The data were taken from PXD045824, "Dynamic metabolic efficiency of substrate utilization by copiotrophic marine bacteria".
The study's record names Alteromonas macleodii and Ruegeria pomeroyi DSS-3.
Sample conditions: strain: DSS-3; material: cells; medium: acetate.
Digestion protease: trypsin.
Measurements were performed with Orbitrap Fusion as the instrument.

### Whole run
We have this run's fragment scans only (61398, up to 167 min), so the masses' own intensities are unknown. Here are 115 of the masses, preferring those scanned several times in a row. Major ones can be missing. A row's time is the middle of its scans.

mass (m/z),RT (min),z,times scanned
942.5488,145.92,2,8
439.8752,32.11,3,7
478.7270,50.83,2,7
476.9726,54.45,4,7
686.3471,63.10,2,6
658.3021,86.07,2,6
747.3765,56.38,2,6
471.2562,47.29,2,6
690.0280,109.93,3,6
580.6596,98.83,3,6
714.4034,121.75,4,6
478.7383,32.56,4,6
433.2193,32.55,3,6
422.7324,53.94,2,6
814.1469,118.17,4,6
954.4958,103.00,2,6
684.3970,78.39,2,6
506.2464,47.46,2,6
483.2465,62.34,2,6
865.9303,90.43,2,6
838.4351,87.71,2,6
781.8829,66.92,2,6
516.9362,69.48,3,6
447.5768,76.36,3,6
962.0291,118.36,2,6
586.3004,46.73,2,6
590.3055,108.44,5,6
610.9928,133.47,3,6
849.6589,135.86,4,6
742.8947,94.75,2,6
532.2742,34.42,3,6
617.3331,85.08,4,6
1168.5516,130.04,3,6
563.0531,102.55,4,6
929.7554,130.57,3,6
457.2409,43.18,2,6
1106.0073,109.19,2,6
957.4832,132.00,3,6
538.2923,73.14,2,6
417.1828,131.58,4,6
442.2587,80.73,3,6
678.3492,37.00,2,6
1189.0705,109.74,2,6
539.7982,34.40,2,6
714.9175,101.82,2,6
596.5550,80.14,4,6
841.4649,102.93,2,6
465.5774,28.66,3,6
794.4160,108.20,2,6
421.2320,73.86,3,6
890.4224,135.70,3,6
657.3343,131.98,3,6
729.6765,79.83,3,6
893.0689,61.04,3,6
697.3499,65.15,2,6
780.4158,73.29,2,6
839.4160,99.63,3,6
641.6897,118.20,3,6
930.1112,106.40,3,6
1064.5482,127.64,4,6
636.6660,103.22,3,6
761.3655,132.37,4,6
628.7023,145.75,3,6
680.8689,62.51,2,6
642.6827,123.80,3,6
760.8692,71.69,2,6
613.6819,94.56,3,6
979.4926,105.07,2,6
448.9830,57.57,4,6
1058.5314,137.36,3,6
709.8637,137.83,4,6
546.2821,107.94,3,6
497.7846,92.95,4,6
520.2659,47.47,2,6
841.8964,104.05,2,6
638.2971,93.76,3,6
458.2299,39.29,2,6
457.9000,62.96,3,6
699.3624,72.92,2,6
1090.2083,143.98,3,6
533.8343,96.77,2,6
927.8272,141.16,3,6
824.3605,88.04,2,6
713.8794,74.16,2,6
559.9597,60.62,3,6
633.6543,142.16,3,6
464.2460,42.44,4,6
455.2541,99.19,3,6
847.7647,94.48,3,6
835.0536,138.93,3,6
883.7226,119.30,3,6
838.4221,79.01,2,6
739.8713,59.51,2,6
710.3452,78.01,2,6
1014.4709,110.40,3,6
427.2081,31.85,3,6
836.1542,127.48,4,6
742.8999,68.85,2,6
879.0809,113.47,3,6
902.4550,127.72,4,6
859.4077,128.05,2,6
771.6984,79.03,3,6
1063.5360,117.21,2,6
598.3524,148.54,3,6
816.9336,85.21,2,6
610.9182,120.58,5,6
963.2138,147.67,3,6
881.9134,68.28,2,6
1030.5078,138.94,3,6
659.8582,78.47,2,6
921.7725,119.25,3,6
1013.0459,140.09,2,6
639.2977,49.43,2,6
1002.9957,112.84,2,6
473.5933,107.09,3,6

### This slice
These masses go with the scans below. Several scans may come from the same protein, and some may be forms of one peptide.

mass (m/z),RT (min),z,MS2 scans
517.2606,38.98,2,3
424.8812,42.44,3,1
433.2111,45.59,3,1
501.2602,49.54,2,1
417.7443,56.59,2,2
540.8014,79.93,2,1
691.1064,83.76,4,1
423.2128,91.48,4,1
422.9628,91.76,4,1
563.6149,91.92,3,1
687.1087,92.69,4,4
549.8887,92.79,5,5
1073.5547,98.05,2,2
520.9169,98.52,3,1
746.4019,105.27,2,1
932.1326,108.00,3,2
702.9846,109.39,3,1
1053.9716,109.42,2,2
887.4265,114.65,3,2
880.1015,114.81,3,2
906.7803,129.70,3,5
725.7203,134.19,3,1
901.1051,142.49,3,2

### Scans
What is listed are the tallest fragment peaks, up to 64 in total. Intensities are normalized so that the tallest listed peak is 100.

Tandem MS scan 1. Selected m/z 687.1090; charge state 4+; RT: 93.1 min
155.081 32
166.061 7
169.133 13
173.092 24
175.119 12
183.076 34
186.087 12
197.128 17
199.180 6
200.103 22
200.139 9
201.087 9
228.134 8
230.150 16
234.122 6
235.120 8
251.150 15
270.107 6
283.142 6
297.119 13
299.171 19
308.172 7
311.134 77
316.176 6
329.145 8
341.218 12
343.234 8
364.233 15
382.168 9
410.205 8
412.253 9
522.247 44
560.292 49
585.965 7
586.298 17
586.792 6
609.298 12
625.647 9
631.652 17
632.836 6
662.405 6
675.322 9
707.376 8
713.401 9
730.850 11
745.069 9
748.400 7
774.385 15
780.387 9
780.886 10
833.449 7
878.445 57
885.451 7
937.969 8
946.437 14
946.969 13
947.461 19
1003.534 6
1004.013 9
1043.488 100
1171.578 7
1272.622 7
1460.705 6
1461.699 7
Best candidate: EAQANLLIHPVVGMTKPGDVDHFTR, secure, 99%
Protein: Adenylyl-sulfate kinase (sat, Q5LV02)
Peaks accounted for: 155.081 internal PG, 169.133 internal PV-CO, 173.092 a2, 175.119 y1, 183.076 b2-H2O, 186.087 internal AN, 197.128 internal PV, 200.103 internal AQ, 200.139 internal NL-CO, 201.087 b2, 228.134 internal NL, 230.150 internal TK, 235.120 internal HP, 251.150 internal IH, 270.107 internal PGD, 299.171 internal ANL, 311.134 b3-H2O, 329.145 b3, 341.218 internal NLL, 364.233 internal LIH, 382.168 b4-H2O, 412.253 internal ANLL, 522.247 y9++, 560.292 y4, 585.965 y16+++, 586.298 y10++, 609.298 b6-H2O, 631.652 y17+++, 675.322 y5, 730.850 y13++, 774.385 y6, 780.387 y14++, 780.886 y14++ M+1, 878.445 y16++, 937.969 y17-H2O++, 946.437 y8, 946.969 y17++, 1043.488 y9, 1171.578 y10, 1272.622 y11, 1460.705 y13, 1461.699 y13 M+1
Probable second peptide in the scan: IGHSPLDVVAWHGNYAPVK, 3+, precursor 687.36. Ions: 308.172 b3, 343.234 y3, 748.400 y7, 885.451 y8

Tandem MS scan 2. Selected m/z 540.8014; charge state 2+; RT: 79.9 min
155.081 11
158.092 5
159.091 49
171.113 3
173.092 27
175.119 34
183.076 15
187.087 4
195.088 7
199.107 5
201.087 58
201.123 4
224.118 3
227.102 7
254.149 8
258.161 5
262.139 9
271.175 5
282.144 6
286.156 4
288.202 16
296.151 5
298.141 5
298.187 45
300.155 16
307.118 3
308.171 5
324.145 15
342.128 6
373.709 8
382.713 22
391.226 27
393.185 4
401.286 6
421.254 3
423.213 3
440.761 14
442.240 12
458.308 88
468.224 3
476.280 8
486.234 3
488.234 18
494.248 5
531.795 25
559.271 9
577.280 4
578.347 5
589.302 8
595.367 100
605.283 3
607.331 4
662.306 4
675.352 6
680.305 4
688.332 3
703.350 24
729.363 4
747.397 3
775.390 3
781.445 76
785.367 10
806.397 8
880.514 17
Best candidate: EAVWHGLIR, secure, 99%
Protein: Adenylyl-sulfate kinase (sat, Q5LV02)
Peaks accounted for: 158.092 y1-NH3, 159.091 imm W, 171.113 internal AV, 173.092 a2, 175.119 y1, 183.076 b2-H2O, 195.088 internal HG, 201.087 b2, 258.161 internal VW-CO, 271.175 y2-NH3, 282.144 b3-H2O, 286.156 internal VW, 288.202 y2, 296.151 internal WH-CO, 298.187 y5++, 300.155 b3, 308.171 internal HGL, 324.145 internal WH, 382.713 y6-NH3++, 391.226 y6++, 401.286 y3, 421.254 internal HGLI, 423.213 internal VWH, 440.761 y7++, 458.308 y4, 468.224 b4-H2O, 476.280 y8++, 486.234 b4, 494.248 internal AVWH, 531.795 prec-H2O++, 595.367 y5, 605.283 b5-H2O, 662.306 b6-H2O, 775.390 b7-H2O, 781.445 y6, 880.514 y7

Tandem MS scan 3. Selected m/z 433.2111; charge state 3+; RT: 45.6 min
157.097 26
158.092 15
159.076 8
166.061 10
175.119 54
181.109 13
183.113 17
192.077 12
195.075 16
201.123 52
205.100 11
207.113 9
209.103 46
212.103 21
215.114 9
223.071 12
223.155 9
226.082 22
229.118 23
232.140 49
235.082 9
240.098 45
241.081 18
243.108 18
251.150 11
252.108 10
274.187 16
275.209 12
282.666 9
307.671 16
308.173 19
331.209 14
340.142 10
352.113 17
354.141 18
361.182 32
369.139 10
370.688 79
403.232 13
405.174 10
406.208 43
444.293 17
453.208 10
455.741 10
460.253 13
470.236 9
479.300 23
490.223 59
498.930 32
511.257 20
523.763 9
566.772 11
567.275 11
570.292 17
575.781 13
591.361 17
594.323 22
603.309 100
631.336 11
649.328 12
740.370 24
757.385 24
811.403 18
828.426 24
Best candidate: NHGC(cam)THFIVGR, probable, 95%
Protein: Adenylyl-sulfate kinase (sat, Q5LV02)
Peaks accounted for: 158.092 y1-NH3, 175.119 y1, 215.114 y2-NH3, 226.082 b4-H2O++, 232.140 y2, 235.082 b4++, 252.108 b2, 331.209 y3, 354.141 b6++, 444.293 y4, 523.763 y9++, 591.361 y5
Probable second peptide in the scan: EQEVAHLEEGR, 3+, precursor 432.88. Ions: 361.182 y3, 490.223 y4, 603.309 y5, 740.370 y6, 811.403 y7

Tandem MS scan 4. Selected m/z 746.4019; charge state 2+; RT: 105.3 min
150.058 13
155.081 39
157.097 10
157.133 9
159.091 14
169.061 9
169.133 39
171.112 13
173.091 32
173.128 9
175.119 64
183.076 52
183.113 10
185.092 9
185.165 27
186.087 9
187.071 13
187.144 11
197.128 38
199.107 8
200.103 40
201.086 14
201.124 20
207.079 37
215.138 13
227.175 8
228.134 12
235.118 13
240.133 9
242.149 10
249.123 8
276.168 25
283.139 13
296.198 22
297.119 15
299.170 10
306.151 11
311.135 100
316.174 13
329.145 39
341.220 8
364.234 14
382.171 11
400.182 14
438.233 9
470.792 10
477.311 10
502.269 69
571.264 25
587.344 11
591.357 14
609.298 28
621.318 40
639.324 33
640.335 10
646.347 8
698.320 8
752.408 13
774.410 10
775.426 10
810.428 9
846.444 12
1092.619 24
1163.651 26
Best candidate: EAQANLLIHPVVGM, secure, 99%
Protein: Adenylyl-sulfate kinase (sat, Q5LV02)
Peaks accounted for: 150.058 y1, 157.097 internal VG, 169.133 internal PV-CO, 173.091 a2, 183.076 b2-H2O, 186.087 internal AN, 197.128 internal PV, 200.103 internal AQ, 201.086 b2, 207.079 y2, 227.175 internal LL, 228.134 internal NL, 235.118 internal HP, 296.198 internal PVV, 299.170 internal ANL, 306.151 y3, 311.135 b3-H2O, 329.145 b3, 341.220 internal NLL, 364.234 internal LIH, 382.171 b4-H2O, 400.182 b4, 502.269 y5, 609.298 b6-H2O, 639.324 y6, 752.408 y7, 1092.619 y10, 1163.651 y11

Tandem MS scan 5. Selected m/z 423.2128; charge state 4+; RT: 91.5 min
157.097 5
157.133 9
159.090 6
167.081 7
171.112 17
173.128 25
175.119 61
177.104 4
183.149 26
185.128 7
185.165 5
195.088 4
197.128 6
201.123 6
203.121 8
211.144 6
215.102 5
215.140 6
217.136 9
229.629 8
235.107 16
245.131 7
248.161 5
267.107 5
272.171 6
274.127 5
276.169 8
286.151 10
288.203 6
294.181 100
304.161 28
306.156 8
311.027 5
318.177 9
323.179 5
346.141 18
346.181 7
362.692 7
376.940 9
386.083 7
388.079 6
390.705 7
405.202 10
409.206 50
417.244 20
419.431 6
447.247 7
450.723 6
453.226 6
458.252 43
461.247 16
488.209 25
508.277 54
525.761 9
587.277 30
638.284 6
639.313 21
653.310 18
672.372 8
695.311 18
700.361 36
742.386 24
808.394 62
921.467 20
Best candidate: KHQDEIGLEMVDFK selected as M+1, secure, 99%
Protein: Adenylyl-sulfate kinase (sat, Q5LV02)
Peaks accounted for: 276.169 y2-H2O, 294.181 y2, 346.141 internal MVD, 409.206 y3, 461.247 b8++, 508.277 y4, 525.761 b9++, 638.284 b5, 639.313 y5, 808.394 b7, 921.467 b8

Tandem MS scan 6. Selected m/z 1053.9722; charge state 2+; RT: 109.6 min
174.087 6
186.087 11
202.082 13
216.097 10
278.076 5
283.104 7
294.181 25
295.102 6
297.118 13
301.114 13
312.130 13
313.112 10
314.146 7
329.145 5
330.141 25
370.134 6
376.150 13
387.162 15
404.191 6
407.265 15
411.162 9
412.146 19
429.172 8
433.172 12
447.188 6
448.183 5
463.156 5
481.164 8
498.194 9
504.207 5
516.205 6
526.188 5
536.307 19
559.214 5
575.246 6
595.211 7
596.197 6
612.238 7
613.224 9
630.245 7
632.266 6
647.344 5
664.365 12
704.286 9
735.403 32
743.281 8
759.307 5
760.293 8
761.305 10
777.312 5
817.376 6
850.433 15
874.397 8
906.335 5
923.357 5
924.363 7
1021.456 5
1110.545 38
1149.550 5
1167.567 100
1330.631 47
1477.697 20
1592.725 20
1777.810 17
Best candidate: NSQGQDFYGPYDAQELFK, secure, 99%
Protein: Adenylyl-sulfate kinase (sat, Q5LV02)
Peaks accounted for: 174.087 a2, 186.087 internal QG, 202.082 b2, 216.097 internal SQ, 294.181 y2, 301.114 internal GQD, 312.130 b3-H2O, 313.112 b3-NH3, 314.146 internal QGQ, 329.145 internal AQE, 330.141 b3, 370.134 b4-NH3, 376.150 internal PYD, 387.162 b4, 407.265 y3, 429.172 internal QGQD, 433.172 internal GPYD, 447.188 internal PYDA, 448.183 internal GQDF, 498.194 b5-NH3, 536.307 y4, 575.246 internal PYDAQ, 612.238 b6-H2O, 613.224 b6-NH3, 630.245 b6, 647.344 y5-NH3, 664.365 y5, 704.286 internal PYDAQE, 735.403 y6, 759.307 b7-H2O, 760.293 b7-NH3, 777.312 b7, 850.433 y7, 923.357 b8-NH3, 1110.545 y9, 1149.550 y10-H2O, 1167.567 y10, 1330.631 y11, 1477.697 y12, 1592.725 y13, 1777.810 y15

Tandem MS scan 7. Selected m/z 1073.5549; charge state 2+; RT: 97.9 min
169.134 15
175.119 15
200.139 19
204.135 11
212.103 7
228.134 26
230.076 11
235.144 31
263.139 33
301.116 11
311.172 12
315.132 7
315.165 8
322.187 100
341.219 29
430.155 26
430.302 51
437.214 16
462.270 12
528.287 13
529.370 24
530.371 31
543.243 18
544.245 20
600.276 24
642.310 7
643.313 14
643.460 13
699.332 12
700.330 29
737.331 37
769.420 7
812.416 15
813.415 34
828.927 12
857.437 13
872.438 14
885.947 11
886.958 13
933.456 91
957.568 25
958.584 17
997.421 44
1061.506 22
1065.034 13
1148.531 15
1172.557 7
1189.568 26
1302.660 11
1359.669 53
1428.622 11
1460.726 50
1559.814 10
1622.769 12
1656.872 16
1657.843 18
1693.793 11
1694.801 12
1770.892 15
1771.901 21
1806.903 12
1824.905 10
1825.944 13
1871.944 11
Best candidate: VYLGGPVTGIQQPVHYDFR, secure, 99%
Protein: Adenylyl-sulfate kinase (sat, Q5LV02)
Peaks accounted for: 175.119 y1, 212.103 internal GGP, 228.134 internal LGG, 235.144 a2, 263.139 b2, 311.172 internal GGPV, 322.187 y2, 437.214 y3, 600.276 y4, 643.313 y10-NH3++, 737.331 y5, 769.420 b8-H2O, 828.927 y14++, 857.437 y15++, 885.947 y16++, 933.456 y7, 1061.506 y8, 1065.034 prec-NH3++, 1172.557 y9-NH3, 1189.568 y9, 1302.660 y10, 1359.669 y11, 1460.726 y12, 1559.814 y13, 1770.892 y16, 1771.901 y16 M+1, 1806.903 b17-H2O, 1824.905 b17

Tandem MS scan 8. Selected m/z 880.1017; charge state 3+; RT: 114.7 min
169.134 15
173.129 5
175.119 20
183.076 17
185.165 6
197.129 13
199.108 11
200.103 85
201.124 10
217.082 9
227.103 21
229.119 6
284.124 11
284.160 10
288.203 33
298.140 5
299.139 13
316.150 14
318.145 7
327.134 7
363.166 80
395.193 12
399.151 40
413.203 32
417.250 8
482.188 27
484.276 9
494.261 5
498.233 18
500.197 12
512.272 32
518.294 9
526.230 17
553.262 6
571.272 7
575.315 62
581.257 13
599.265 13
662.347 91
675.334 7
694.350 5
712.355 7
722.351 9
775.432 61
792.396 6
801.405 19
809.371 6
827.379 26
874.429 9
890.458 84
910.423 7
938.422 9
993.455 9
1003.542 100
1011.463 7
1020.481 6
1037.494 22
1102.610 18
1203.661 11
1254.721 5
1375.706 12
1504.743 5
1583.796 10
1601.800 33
Best candidate: AQYYPVSEVPEGDTVLDISGTELR, secure, 99%
Protein: Adenylyl-sulfate kinase (sat, Q5LV02)
Peaks accounted for: 169.134 internal PV-CO, 173.129 internal TV-CO, 175.119 y1, 183.076 b2-NH3, 197.129 internal PV, 199.108 internal PE-CO, 200.103 b2, 201.124 internal TV, 217.082 internal SE, 227.103 internal PE, 229.119 internal EV, 284.124 internal PEG, 284.160 internal PVS, 288.203 y2, 298.140 internal VSE-H2O, 299.139 internal YY-CO, 316.150 internal VSE, 327.134 internal YY, 363.166 b3, 399.151 internal PEGD, 413.203 internal PVSE, 417.250 y3, 498.233 a4, 500.197 internal PEGDT, 512.272 internal PVSEV, 518.294 y4, 526.230 b4, 575.315 y5, 599.265 internal PEGDTV, 662.347 y6, 722.351 b6, 775.432 y7, 792.396 y15-H2O++, 801.405 y15++, 874.429 prec-NH3+++, 890.458 y8, 938.422 b8, 1003.542 y9, 1037.494 b9, 1102.610 y10, 1203.661 y11, 1375.706 y13, 1504.743 y14, 1583.796 y15-H2O, 1601.800 y15

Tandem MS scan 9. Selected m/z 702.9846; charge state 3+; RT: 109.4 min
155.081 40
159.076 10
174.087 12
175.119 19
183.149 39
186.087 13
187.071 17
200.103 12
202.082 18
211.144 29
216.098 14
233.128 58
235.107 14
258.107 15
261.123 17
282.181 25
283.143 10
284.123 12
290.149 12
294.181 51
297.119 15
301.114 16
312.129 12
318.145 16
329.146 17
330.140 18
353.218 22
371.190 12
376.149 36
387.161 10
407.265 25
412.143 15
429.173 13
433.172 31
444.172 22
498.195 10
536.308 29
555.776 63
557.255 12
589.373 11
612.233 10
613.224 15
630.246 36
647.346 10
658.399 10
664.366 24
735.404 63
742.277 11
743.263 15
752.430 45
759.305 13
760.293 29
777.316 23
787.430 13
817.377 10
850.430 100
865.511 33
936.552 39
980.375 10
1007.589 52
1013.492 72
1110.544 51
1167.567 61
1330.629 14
The same neutral mass as scan 6, in a different charge state and at about the same time. Shared peaks include that scan's y3, y4, y5, y6, y7, y9, y10 and y11.
Best candidate: NSQGQDFYGPYDAQELFK, secure, 99%
Protein: Adenylyl-sulfate kinase (sat, Q5LV02)
Peaks accounted for: 155.081 internal GP, 159.076 internal DA-CO, 174.087 a2, 186.087 internal QG, 187.071 internal DA, 200.103 internal AQ, 202.082 b2, 216.098 internal SQ, 233.128 internal PY-CO, 258.107 internal QE, 261.123 internal PY, 294.181 y2, 301.114 internal GQD, 312.129 b3-H2O, 318.145 internal YGP, 329.146 internal AQE, 330.140 b3, 371.190 internal QEL, 376.149 internal PYD, 387.161 b4, 407.265 y3, 429.173 internal QGQD, 433.172 internal GPYD, 444.172 internal DAQE, 498.195 b5-NH3, 536.308 y4, 555.776 y9++, 612.233 b6-H2O, 613.224 b6-NH3, 630.246 b6, 647.346 y5-NH3, 664.366 y5, 735.404 y6, 759.305 b7-H2O, 760.293 b7-NH3, 777.316 b7, 850.430 y7, 980.375 b9-NH3, 1013.492 y8, 1110.544 y9, 1167.567 y10, 1330.629 y11

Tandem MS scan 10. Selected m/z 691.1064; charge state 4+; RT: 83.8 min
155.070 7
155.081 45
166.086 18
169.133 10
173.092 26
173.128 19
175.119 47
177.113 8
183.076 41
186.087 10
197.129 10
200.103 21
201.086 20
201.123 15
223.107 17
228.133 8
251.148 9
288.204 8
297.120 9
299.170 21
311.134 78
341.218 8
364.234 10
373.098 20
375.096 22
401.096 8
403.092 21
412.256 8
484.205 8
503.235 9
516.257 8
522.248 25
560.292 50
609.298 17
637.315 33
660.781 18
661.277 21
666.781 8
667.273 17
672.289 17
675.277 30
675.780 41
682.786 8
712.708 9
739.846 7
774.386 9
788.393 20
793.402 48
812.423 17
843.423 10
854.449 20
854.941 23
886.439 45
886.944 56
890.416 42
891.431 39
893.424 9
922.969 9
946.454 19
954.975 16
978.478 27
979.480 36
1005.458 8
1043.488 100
Against scan 1, this peptide measures about 15.99 Da heavier. The peaks in common include scan 1's b2, y1, y4, y6, y9 and y9++. Shifted by that mass, divided by the ion's charge: scan 1's y14++ to 788.393, y16++ to 886.439, y17++ to 954.975.
Best candidate: EAQANLLIHPVVGM(ox)TKPGDVDHFTR, probable, 90%
Protein: Adenylyl-sulfate kinase (sat, Q5LV02)
Peaks accounted for: 173.092 a2, 175.119 y1, 183.076 b2-H2O, 201.086 b2, 299.170 internal ANL, 311.134 b3-H2O, 341.218 internal NLL, 364.234 internal LIH, 412.256 internal ANLL, 484.205 internal PGDVD, 522.248 y9++, 560.292 y4, 609.298 b6-H2O, 774.386 y6, 788.393 y14++, 854.449 y23+++, 886.439 y16++, 886.944 y16++ M+1, 922.969 y17-CH4SO++, 954.975 y17++, 1043.488 y9

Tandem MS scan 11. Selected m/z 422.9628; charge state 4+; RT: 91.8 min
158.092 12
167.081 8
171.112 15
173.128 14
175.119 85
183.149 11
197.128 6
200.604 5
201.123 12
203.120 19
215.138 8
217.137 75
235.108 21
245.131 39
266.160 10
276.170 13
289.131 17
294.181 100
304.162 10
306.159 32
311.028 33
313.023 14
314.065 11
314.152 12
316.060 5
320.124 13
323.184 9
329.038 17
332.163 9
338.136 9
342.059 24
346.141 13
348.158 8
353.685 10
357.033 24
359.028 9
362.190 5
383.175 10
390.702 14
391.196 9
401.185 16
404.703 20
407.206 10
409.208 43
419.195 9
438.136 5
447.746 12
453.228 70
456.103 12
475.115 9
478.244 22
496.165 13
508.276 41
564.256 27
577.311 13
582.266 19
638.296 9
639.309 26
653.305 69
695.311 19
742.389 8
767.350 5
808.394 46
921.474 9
Best candidate: KHQDEIGLEMVDFK, secure, 98%
Protein: Adenylyl-sulfate kinase (sat, Q5LV02)
Peaks accounted for: 266.160 b2, 276.170 y2-H2O, 294.181 y2, 346.141 internal MVD, 391.196 y3-H2O, 404.703 b7++, 409.208 y3, 508.276 y4, 638.296 b5, 639.309 y5, 808.394 b7, 921.474 b8

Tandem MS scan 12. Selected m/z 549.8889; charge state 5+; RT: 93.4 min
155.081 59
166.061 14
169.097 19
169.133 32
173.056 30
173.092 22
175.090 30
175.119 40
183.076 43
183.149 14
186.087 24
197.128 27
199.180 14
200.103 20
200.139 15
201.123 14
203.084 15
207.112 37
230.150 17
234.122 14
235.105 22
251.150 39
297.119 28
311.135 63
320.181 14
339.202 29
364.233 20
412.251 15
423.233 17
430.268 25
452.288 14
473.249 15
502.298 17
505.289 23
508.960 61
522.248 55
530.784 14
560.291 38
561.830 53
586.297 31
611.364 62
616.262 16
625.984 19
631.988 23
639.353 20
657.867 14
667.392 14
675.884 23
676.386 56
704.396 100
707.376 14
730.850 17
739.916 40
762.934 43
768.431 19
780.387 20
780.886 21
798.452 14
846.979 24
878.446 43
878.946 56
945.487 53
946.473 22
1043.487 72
Same neutral mass as scan 1, in a different charge state and at about the same time. Recurring here: that scan's y1, y4, y9, y9++, y10++, y13++, y14++ and y16++.
Best candidate: EAQANLLIHPVVGMTKPGDVDHFTR, probable, 90%
Protein: Adenylyl-sulfate kinase (sat, Q5LV02)
Peaks accounted for: 173.092 a2, 175.119 y1, 183.076 b2-H2O, 311.135 b3-H2O, 364.233 internal LIH, 423.233 y3, 522.248 y9++, 560.291 y4, 586.297 y10++, 730.850 y13++, 780.387 y14++, 780.886 y14++ M+1, 878.446 y16++, 878.946 y16++ M+1, 1043.487 y9

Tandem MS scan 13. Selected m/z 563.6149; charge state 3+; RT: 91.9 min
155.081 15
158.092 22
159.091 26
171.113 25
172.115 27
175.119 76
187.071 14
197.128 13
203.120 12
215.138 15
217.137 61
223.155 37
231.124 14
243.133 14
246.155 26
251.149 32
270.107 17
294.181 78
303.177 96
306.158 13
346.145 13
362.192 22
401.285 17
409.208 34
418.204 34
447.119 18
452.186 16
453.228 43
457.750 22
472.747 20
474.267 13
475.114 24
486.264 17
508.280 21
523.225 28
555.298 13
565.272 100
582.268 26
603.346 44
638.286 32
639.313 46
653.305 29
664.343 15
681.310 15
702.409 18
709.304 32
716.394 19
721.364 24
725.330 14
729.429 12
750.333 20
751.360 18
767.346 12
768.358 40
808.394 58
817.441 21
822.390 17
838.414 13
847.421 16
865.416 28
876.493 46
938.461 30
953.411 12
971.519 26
Same neutral mass as scan 11, in a different charge state and at about the same time. The peaks in common include that scan's b5, b7, y2, y3, y4 and y5.
Best candidate: KHQDEIGLEMVDFK, secure, 99%
Protein: Adenylyl-sulfate kinase (sat, Q5LV02)
Peaks accounted for: 294.181 y2, 346.145 internal MVD, 409.208 y3, 508.280 y4, 638.286 b5, 639.313 y5, 768.358 y6, 808.394 b7, 938.461 y8
Probable second peptide in the scan: AADHGAWLGSGVFDGAR, 3+, precursor 562.94. Ions: 175.119 y1, 246.155 y2, 303.177 y3, 418.204 y4, 452.186 b5, 523.225 b6, 565.272 y5, 664.343 y6, 709.304 b7, 721.364 y7, 822.390 b8, 865.416 y9

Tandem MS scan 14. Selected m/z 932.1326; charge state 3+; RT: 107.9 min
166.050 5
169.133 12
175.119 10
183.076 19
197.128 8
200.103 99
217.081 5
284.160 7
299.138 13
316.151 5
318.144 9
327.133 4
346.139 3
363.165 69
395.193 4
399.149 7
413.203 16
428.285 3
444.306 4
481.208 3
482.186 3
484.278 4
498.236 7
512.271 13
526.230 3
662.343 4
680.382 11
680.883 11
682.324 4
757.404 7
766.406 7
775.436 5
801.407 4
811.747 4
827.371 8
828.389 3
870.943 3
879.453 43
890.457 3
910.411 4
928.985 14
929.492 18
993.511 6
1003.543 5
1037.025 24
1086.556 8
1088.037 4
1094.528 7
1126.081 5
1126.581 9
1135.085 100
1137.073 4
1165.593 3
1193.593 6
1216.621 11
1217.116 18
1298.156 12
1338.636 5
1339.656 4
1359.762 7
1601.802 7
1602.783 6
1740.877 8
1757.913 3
Relative to scan 8, the neutral mass is about 156.09 Da heavier. Recurring here: that scan's b2, b3, b4 and y1. Moved by the same mass, divided by the ion's charge: that scan's y2 to 444.306 (y3 here), y11 to 1359.762 (y12 here), y15 to 1757.913 (y16 here), y15++ to 879.453 (y16++ here).
Best candidate: AQYYPVSEVPEGDTVLDISGTELRR, secure, 99%
Protein: Adenylyl-sulfate kinase (sat, Q5LV02)
Peaks accounted for: 169.133 internal PV-CO, 175.119 y1, 183.076 b2-NH3, 197.128 internal PV, 200.103 b2, 217.081 internal SE, 284.160 internal PVS, 299.138 internal YY-CO, 316.151 internal VSE, 327.133 internal YY, 346.139 b3-NH3, 363.165 b3, 399.149 internal PEGD, 413.203 internal PVSE, 444.306 y3, 498.236 a4, 512.271 internal PVSEV, 526.230 b4, 680.382 y12++, 680.883 y12++ M+1, 757.404 y14-H2O++, 766.406 y14++, 870.943 y16-NH3++, 879.453 y16++, 928.985 y17++, 929.492 y17++ M+1, 993.511 y18++, 1037.025 y19++, 1086.556 y20++, 1126.081 y21-H2O++, 1126.581 y21-NH3++, 1135.085 y21++, 1216.621 y22++, 1217.116 y22++ M+1, 1298.156 y23++, 1359.762 y12, 1740.877 y16-NH3, 1757.913 y16

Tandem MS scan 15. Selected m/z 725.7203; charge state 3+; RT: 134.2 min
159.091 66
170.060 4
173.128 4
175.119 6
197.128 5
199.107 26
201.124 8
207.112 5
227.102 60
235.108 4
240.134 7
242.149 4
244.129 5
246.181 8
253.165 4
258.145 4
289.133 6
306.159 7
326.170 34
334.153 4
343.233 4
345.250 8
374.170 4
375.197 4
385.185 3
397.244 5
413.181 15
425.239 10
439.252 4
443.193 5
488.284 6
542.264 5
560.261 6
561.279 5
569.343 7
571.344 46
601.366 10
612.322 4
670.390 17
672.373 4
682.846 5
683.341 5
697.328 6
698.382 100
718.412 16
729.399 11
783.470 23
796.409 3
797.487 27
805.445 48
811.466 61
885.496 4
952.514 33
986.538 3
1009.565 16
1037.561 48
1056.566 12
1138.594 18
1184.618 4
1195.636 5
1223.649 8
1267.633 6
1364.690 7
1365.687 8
Best candidate: LREGLEIPEWFSFPEVVK, secure, 99%
Protein: Adenylyl-sulfate kinase (sat, Q5LV02)
Peaks accounted for: 159.091 imm W, 173.128 y3++, 199.107 internal PE-CO, 207.112 internal FS-CO, 227.102 internal PE, 235.108 internal FS, 246.181 y2, 253.165 b2-NH3, 306.159 internal WF-CO, 326.170 internal PEV, 334.153 internal WF, 345.250 y3, 374.170 internal FPE, 413.181 internal PEW, 425.239 internal PEVV, 569.343 b5, 571.344 y5, 612.322 b10++, 670.390 a6, 682.846 y11++, 683.341 y11++ M+1, 698.382 b6, 718.412 y6, 783.470 a7, 805.445 y7, 811.466 b7, 952.514 y8, 1009.565 a9, 1037.561 b9, 1138.594 y9, 1223.649 b10, 1267.633 y10, 1364.690 y11, 1365.687 y11 M+1

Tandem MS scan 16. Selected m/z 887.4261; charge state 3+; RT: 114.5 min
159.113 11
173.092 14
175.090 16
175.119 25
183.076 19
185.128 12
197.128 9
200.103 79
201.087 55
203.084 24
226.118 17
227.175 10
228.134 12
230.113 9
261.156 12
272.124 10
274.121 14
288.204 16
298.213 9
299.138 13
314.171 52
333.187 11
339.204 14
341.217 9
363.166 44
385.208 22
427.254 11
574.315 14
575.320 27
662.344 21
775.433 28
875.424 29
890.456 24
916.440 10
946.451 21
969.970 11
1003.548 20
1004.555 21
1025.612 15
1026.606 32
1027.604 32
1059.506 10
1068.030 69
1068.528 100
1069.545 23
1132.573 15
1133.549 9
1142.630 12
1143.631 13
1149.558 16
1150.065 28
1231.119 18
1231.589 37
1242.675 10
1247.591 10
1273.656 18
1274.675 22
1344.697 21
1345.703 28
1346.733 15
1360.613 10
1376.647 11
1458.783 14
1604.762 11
Best candidate: AQYYPVSEVPEGDTVLDISGTELR with a sodium ion in place of a proton (+21.982 Da); the site is not settled, uncertain, 40% / anything else, uncertain, 60%
Protein: Adenylyl-sulfate kinase (sat, Q5LV02), if the peptide is right
Peaks accounted for: 175.119 y1, 183.076 b2-NH3, 200.103 b2, 288.204 y2, 363.166 b3, 575.320 y5, 662.344 y6, 775.433 y7, 890.456 y8, 969.970 y18++, 1003.548 y9, 1004.555 y9 M+1, 1059.506 y20-NH3++, 1068.030 y20++, 1068.528 y20++ M+1, 1149.558 y21++, 1150.065 y21++ M+1

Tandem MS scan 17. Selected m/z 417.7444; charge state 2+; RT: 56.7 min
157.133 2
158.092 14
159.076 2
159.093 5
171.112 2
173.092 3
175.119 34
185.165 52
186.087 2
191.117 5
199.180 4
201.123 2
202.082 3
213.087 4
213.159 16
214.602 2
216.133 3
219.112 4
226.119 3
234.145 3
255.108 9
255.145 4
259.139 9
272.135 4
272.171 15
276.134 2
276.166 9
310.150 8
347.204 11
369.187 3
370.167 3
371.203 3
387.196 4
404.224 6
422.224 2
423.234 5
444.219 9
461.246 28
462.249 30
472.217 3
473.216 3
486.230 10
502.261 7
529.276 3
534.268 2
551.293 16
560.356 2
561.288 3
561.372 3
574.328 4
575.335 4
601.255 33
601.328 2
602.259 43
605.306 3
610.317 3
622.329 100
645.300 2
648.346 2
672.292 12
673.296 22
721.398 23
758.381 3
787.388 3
Best candidate: IVAFQTR, secure, 99%
Protein: Adenylyl-sulfate kinase (sat, Q5LV02)
Peaks accounted for: 158.092 y1-NH3, 171.112 internal VA, 175.119 y1, 185.165 a2, 191.117 internal AF-CO, 213.159 b2, 219.112 internal AF, 259.139 y2-NH3, 276.134 internal FQ, 276.166 y2, 387.196 y3-NH3, 404.224 y3, 534.268 y4-NH3, 551.293 y4, 605.306 y5-NH3, 622.329 y5, 721.398 y6

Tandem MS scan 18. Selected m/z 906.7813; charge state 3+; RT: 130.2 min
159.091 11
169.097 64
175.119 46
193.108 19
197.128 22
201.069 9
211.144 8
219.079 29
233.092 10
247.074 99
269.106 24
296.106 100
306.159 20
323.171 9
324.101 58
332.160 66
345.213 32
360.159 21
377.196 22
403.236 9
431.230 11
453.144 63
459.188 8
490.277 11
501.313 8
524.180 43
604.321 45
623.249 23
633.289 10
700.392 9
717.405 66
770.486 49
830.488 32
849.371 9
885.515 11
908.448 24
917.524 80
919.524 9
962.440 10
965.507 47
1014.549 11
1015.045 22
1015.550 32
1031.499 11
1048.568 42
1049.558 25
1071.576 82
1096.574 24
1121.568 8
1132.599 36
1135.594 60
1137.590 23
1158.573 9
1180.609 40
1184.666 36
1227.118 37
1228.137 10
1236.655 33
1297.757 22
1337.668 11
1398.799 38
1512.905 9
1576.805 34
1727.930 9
Best candidate: C(cam)YEAVLDKYPAATTSMSLLNLAMR, secure, 99%
Protein: Adenylyl-sulfate kinase (sat, Q5LV02)
Peaks accounted for: 169.097 internal PA, 175.119 y1, 201.069 internal SM-H2O, 219.079 internal SM, 296.106 a2, 306.159 y2, 324.101 b2, 332.160 internal YPA, 377.196 y3, 453.144 b3, 490.277 y4, 524.180 b4, 604.321 y5, 623.249 b5, 717.405 y6, 830.488 y7, 917.524 y8, 1048.568 y9, 1135.594 y10, 1236.655 y11, 1576.805 y15
Probable second peptide in the scan: MDLPAYVSDSEITLLGEDGVLRPTK, 3+, precursor 907.13. Ions: 247.074 b2, 345.213 y3, 360.159 b3, 501.313 y4, 770.486 y7, 885.515 y8, 1014.549 y9, 1071.576 y10, 1184.666 y11, 1398.799 y13

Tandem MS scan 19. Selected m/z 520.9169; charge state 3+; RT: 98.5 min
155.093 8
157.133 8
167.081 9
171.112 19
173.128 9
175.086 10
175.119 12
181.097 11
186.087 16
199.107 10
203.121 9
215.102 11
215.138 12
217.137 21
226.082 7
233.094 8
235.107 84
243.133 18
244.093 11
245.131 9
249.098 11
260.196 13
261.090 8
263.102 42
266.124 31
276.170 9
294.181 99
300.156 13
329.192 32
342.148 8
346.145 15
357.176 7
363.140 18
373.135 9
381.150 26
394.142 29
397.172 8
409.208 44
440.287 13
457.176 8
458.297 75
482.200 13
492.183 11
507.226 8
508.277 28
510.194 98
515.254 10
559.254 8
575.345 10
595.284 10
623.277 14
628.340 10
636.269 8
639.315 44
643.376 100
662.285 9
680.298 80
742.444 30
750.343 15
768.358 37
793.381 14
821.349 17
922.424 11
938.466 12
Relative to scan 11, the neutral mass is about 128.09 Da lighter. The peaks in common include scan 11's y2, y3, y4 and y5. Shifted by that mass: that scan's b5 to 510.194 (b4 here), b7 to 680.298 (b6 here), b8 to 793.381 (b7 here).
Best candidate: HQDEIGLEMVDFK, secure, 99%
Protein: Adenylyl-sulfate kinase (sat, Q5LV02)
Peaks accounted for: 171.112 internal IG, 215.102 internal VD, 215.138 internal EI-CO, 233.094 internal EM-CO, 243.133 internal EI, 244.093 internal QD, 249.098 b2-NH3, 261.090 internal EM, 266.124 b2, 276.170 y2-H2O, 294.181 y2, 300.156 internal EIG, 363.140 b3-H2O, 373.135 internal QDE, 381.150 b3, 409.208 y3, 482.200 a4, 492.183 b4-H2O, 508.277 y4, 510.194 b4, 595.284 a5, 623.277 b5, 639.315 y5, 662.285 b6-H2O, 680.298 b6, 750.343 y6-H2O, 768.358 y6, 793.381 b7, 922.424 b8, 938.466 y8
Probable second peptide in the scan: DFMLENAVGQPTIK, 3+, precursor 521.60. Ions: 260.196 y2, 263.102 b2, 394.142 b3, 458.297 y4, 507.226 b4, 636.269 b5, 643.376 y6, 742.444 y7, 821.349 b7

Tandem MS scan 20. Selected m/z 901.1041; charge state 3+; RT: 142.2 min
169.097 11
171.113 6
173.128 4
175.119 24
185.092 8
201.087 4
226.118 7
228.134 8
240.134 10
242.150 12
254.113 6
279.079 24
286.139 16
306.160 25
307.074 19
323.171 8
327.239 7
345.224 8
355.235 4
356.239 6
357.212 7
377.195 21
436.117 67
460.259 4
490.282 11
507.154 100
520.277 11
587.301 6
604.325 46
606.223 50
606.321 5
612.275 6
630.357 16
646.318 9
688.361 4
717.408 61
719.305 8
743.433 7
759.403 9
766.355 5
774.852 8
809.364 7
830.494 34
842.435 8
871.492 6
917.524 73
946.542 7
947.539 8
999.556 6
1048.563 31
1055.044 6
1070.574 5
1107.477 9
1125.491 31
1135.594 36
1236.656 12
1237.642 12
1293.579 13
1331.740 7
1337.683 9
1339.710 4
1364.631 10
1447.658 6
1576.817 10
Relative to scan 18, the neutral mass is about 17.03 Da lighter. Shared peaks include scan 18's y5, y6, y7, y8, y9, y10, y11 and y15. Shifted by that mass: that scan's b2 to 307.074, b3 to 436.117, b4 to 507.154, b5 to 606.223.
Best candidate: C(pyrocam)YEAVLDKYPAATTSMSLLNLAMR, favoured, 75% / anything else, outside chance, 25%
Protein: Adenylyl-sulfate kinase (sat, Q5LV02), if the peptide is right
Peaks accounted for: 169.097 internal PA, 171.113 internal AV, 175.119 y1, 201.087 internal EA, 228.134 internal LN, 240.134 internal PAA, 279.079 a2, 306.160 y2, 307.074 b2, 357.212 internal LDK, 377.195 y3, 436.117 b3, 460.259 internal KYPA, 490.282 y4, 507.154 b4, 520.277 internal LDKY, 587.301 y5-NH3, 604.325 y5, 606.223 b5, 717.408 y6, 719.305 b6, 774.852 b14-H2O++, 830.494 y7, 917.524 y8, 1048.563 y9, 1107.477 b9-H2O, 1125.491 b9, 1135.594 y10, 1236.656 y11, 1293.579 b11, 1337.683 y12, 1364.631 b12, 1447.658 b13-H2O, 1576.817 y15

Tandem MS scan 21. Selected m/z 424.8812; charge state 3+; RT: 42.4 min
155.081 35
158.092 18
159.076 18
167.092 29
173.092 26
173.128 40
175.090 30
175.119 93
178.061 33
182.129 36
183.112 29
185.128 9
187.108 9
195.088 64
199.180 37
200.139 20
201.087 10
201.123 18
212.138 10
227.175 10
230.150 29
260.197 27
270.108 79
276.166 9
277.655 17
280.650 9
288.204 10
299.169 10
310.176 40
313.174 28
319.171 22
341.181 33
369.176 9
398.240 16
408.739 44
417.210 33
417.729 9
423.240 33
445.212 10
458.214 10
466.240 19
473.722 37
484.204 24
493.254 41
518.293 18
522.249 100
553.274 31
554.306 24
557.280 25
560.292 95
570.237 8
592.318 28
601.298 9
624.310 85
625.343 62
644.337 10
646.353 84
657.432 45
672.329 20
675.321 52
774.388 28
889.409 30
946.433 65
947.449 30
Relative to scan 1, the neutral mass is about 1472.79 Da lighter. Shared peaks include that scan's y1, y4, y5, y6, y8 and y9++.
Best candidate: TKPGDVDHFTR, secure, 99%
Protein: Adenylyl-sulfate kinase (sat, Q5LV02)
Peaks accounted for: 158.092 y1-NH3, 175.119 y1, 212.138 b2-H2O, 230.150 b2, 270.108 internal PGD, 276.166 y2, 280.650 y4++, 310.176 b3-NH3, 369.176 internal PGDV, 445.212 y7++, 473.722 y8++, 484.204 internal PGDVD, 522.249 y9++, 560.292 y4, 675.321 y5, 774.388 y6, 889.409 y7, 946.433 y8

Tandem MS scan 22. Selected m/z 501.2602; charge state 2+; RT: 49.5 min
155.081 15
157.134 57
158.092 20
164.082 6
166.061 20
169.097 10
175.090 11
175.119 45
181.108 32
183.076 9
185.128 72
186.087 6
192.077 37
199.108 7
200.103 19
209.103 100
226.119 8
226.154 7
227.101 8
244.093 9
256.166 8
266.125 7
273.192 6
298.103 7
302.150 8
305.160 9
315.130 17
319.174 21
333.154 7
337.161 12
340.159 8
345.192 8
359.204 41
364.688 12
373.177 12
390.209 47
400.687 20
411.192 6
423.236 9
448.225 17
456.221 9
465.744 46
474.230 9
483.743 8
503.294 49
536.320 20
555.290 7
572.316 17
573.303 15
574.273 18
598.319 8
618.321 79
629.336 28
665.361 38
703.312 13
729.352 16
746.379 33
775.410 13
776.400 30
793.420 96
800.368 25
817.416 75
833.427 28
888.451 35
Best candidate: AHQELTFR, secure, 99%
Protein: Adenylyl-sulfate kinase (sat, Q5LV02)
Peaks accounted for: 158.092 y1-NH3, 175.119 y1, 181.108 a2, 209.103 b2, 305.160 y2-NH3, 337.161 b3, 423.236 y3, 465.744 y7++, 536.320 y4, 665.361 y5, 775.410 y6-H2O, 776.400 y6-NH3, 793.420 y6
Probable second peptide in the scan: LAAQDIAGSR, 2+, precursor 501.27. Ions: 185.128 b2, 256.166 b3, 319.174 y3, 390.209 y4, 503.294 y5, 618.321 y6, 746.379 y7, 817.416 y8, 888.451 y9

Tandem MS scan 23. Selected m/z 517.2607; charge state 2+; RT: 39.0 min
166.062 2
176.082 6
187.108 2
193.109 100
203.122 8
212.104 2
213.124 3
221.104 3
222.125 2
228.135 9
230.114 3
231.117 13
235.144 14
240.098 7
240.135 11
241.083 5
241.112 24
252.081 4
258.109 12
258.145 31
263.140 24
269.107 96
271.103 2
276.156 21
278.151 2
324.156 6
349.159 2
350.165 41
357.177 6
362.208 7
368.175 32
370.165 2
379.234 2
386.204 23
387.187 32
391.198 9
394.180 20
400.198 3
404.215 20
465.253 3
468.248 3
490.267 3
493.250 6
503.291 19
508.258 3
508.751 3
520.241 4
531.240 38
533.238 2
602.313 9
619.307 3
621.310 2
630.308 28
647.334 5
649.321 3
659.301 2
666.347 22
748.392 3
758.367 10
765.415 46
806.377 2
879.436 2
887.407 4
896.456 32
Best candidate: HMVYVQEK, secure, 99%
Protein: Adenylyl-sulfate kinase (sat, Q5LV02)
Peaks accounted for: 203.122 internal MV-CO, 228.135 internal VQ, 230.114 internal QE-CO, 231.117 internal MV, 235.144 internal VY-CO, 240.098 internal QE-H2O, 241.112 a2, 258.109 internal QE, 258.145 y2-H2O, 263.140 internal VY, 269.107 b2, 276.156 y2, 350.165 b3-H2O, 357.177 internal VQE, 362.208 internal VYV, 368.175 b3, 386.204 y3-H2O, 387.187 y3-NH3, 391.198 internal YVQ, 394.180 internal MVY, 404.215 y3, 490.267 internal VYVQ, 493.250 internal MVYV, 508.258 prec-H2O++, 508.751 prec-NH3++, 520.241 internal YVQE, 531.240 b4, 602.313 a5, 630.308 b5, 649.321 y5-NH3, 666.347 y5, 748.392 y6-NH3, 758.367 b6, 765.415 y6, 879.436 y7-NH3, 887.407 b7, 896.456 y7

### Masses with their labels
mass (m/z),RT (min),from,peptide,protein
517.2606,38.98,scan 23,HMVYVQEK,sat
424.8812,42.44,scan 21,TKPGDVDHFTR,sat
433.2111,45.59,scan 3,NHGC(cam)THFIVGR,sat
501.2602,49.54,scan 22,AHQELTFR,sat
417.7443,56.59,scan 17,IVAFQTR,sat
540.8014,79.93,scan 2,EAVWHGLIR,sat
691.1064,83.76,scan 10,EAQANLLIHPVVGM(ox)TKPGDVDHFTR,sat
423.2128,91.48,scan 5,KHQDEIGLEMVDFK selected as M+1,sat
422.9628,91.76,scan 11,KHQDEIGLEMVDFK,sat
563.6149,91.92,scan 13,KHQDEIGLEMVDFK,sat
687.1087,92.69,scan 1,EAQANLLIHPVVGMTKPGDVDHFTR,sat
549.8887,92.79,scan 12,EAQANLLIHPVVGMTKPGDVDHFTR,sat
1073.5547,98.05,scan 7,VYLGGPVTGIQQPVHYDFR,sat
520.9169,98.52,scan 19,HQDEIGLEMVDFK,sat
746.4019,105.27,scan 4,EAQANLLIHPVVGM,sat
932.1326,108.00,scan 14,AQYYPVSEVPEGDTVLDISGTELRR,sat
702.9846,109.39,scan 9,NSQGQDFYGPYDAQELFK,sat
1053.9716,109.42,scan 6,NSQGQDFYGPYDAQELFK,sat
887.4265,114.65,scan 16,AQYYPVSEVPEGDTVLDISGTELR with a sodium ion in place of a proton (+21.982 Da); the site is not settled (only a guess),"sat, if the peptide is right"
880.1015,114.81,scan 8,AQYYPVSEVPEGDTVLDISGTELR,sat
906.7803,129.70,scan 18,C(cam)YEAVLDKYPAATTSMSLLNLAMR,sat
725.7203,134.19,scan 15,LREGLEIPEWFSFPEVVK,sat
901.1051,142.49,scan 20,C(pyrocam)YEAVLDKYPAATTSMSLLNLAMR (uncertain),"sat, if the peptide is right"

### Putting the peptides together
- Scans 1, 2, 3, 4, 5, 6, 7, 8, 9, 10, 11, 12, 13, 14, 15, 17, 18, 19, 21, 22 and 23: 16 peptides of Adenylyl-sulfate kinase (sat, Q5LV02). These scans cover residues 151-169, 190-196, 202-209, 213-237, 240-263, 269-277, 279-289, 297-361 and 363-380 of its 569 residues. Scans 16 and 20 may belong here too.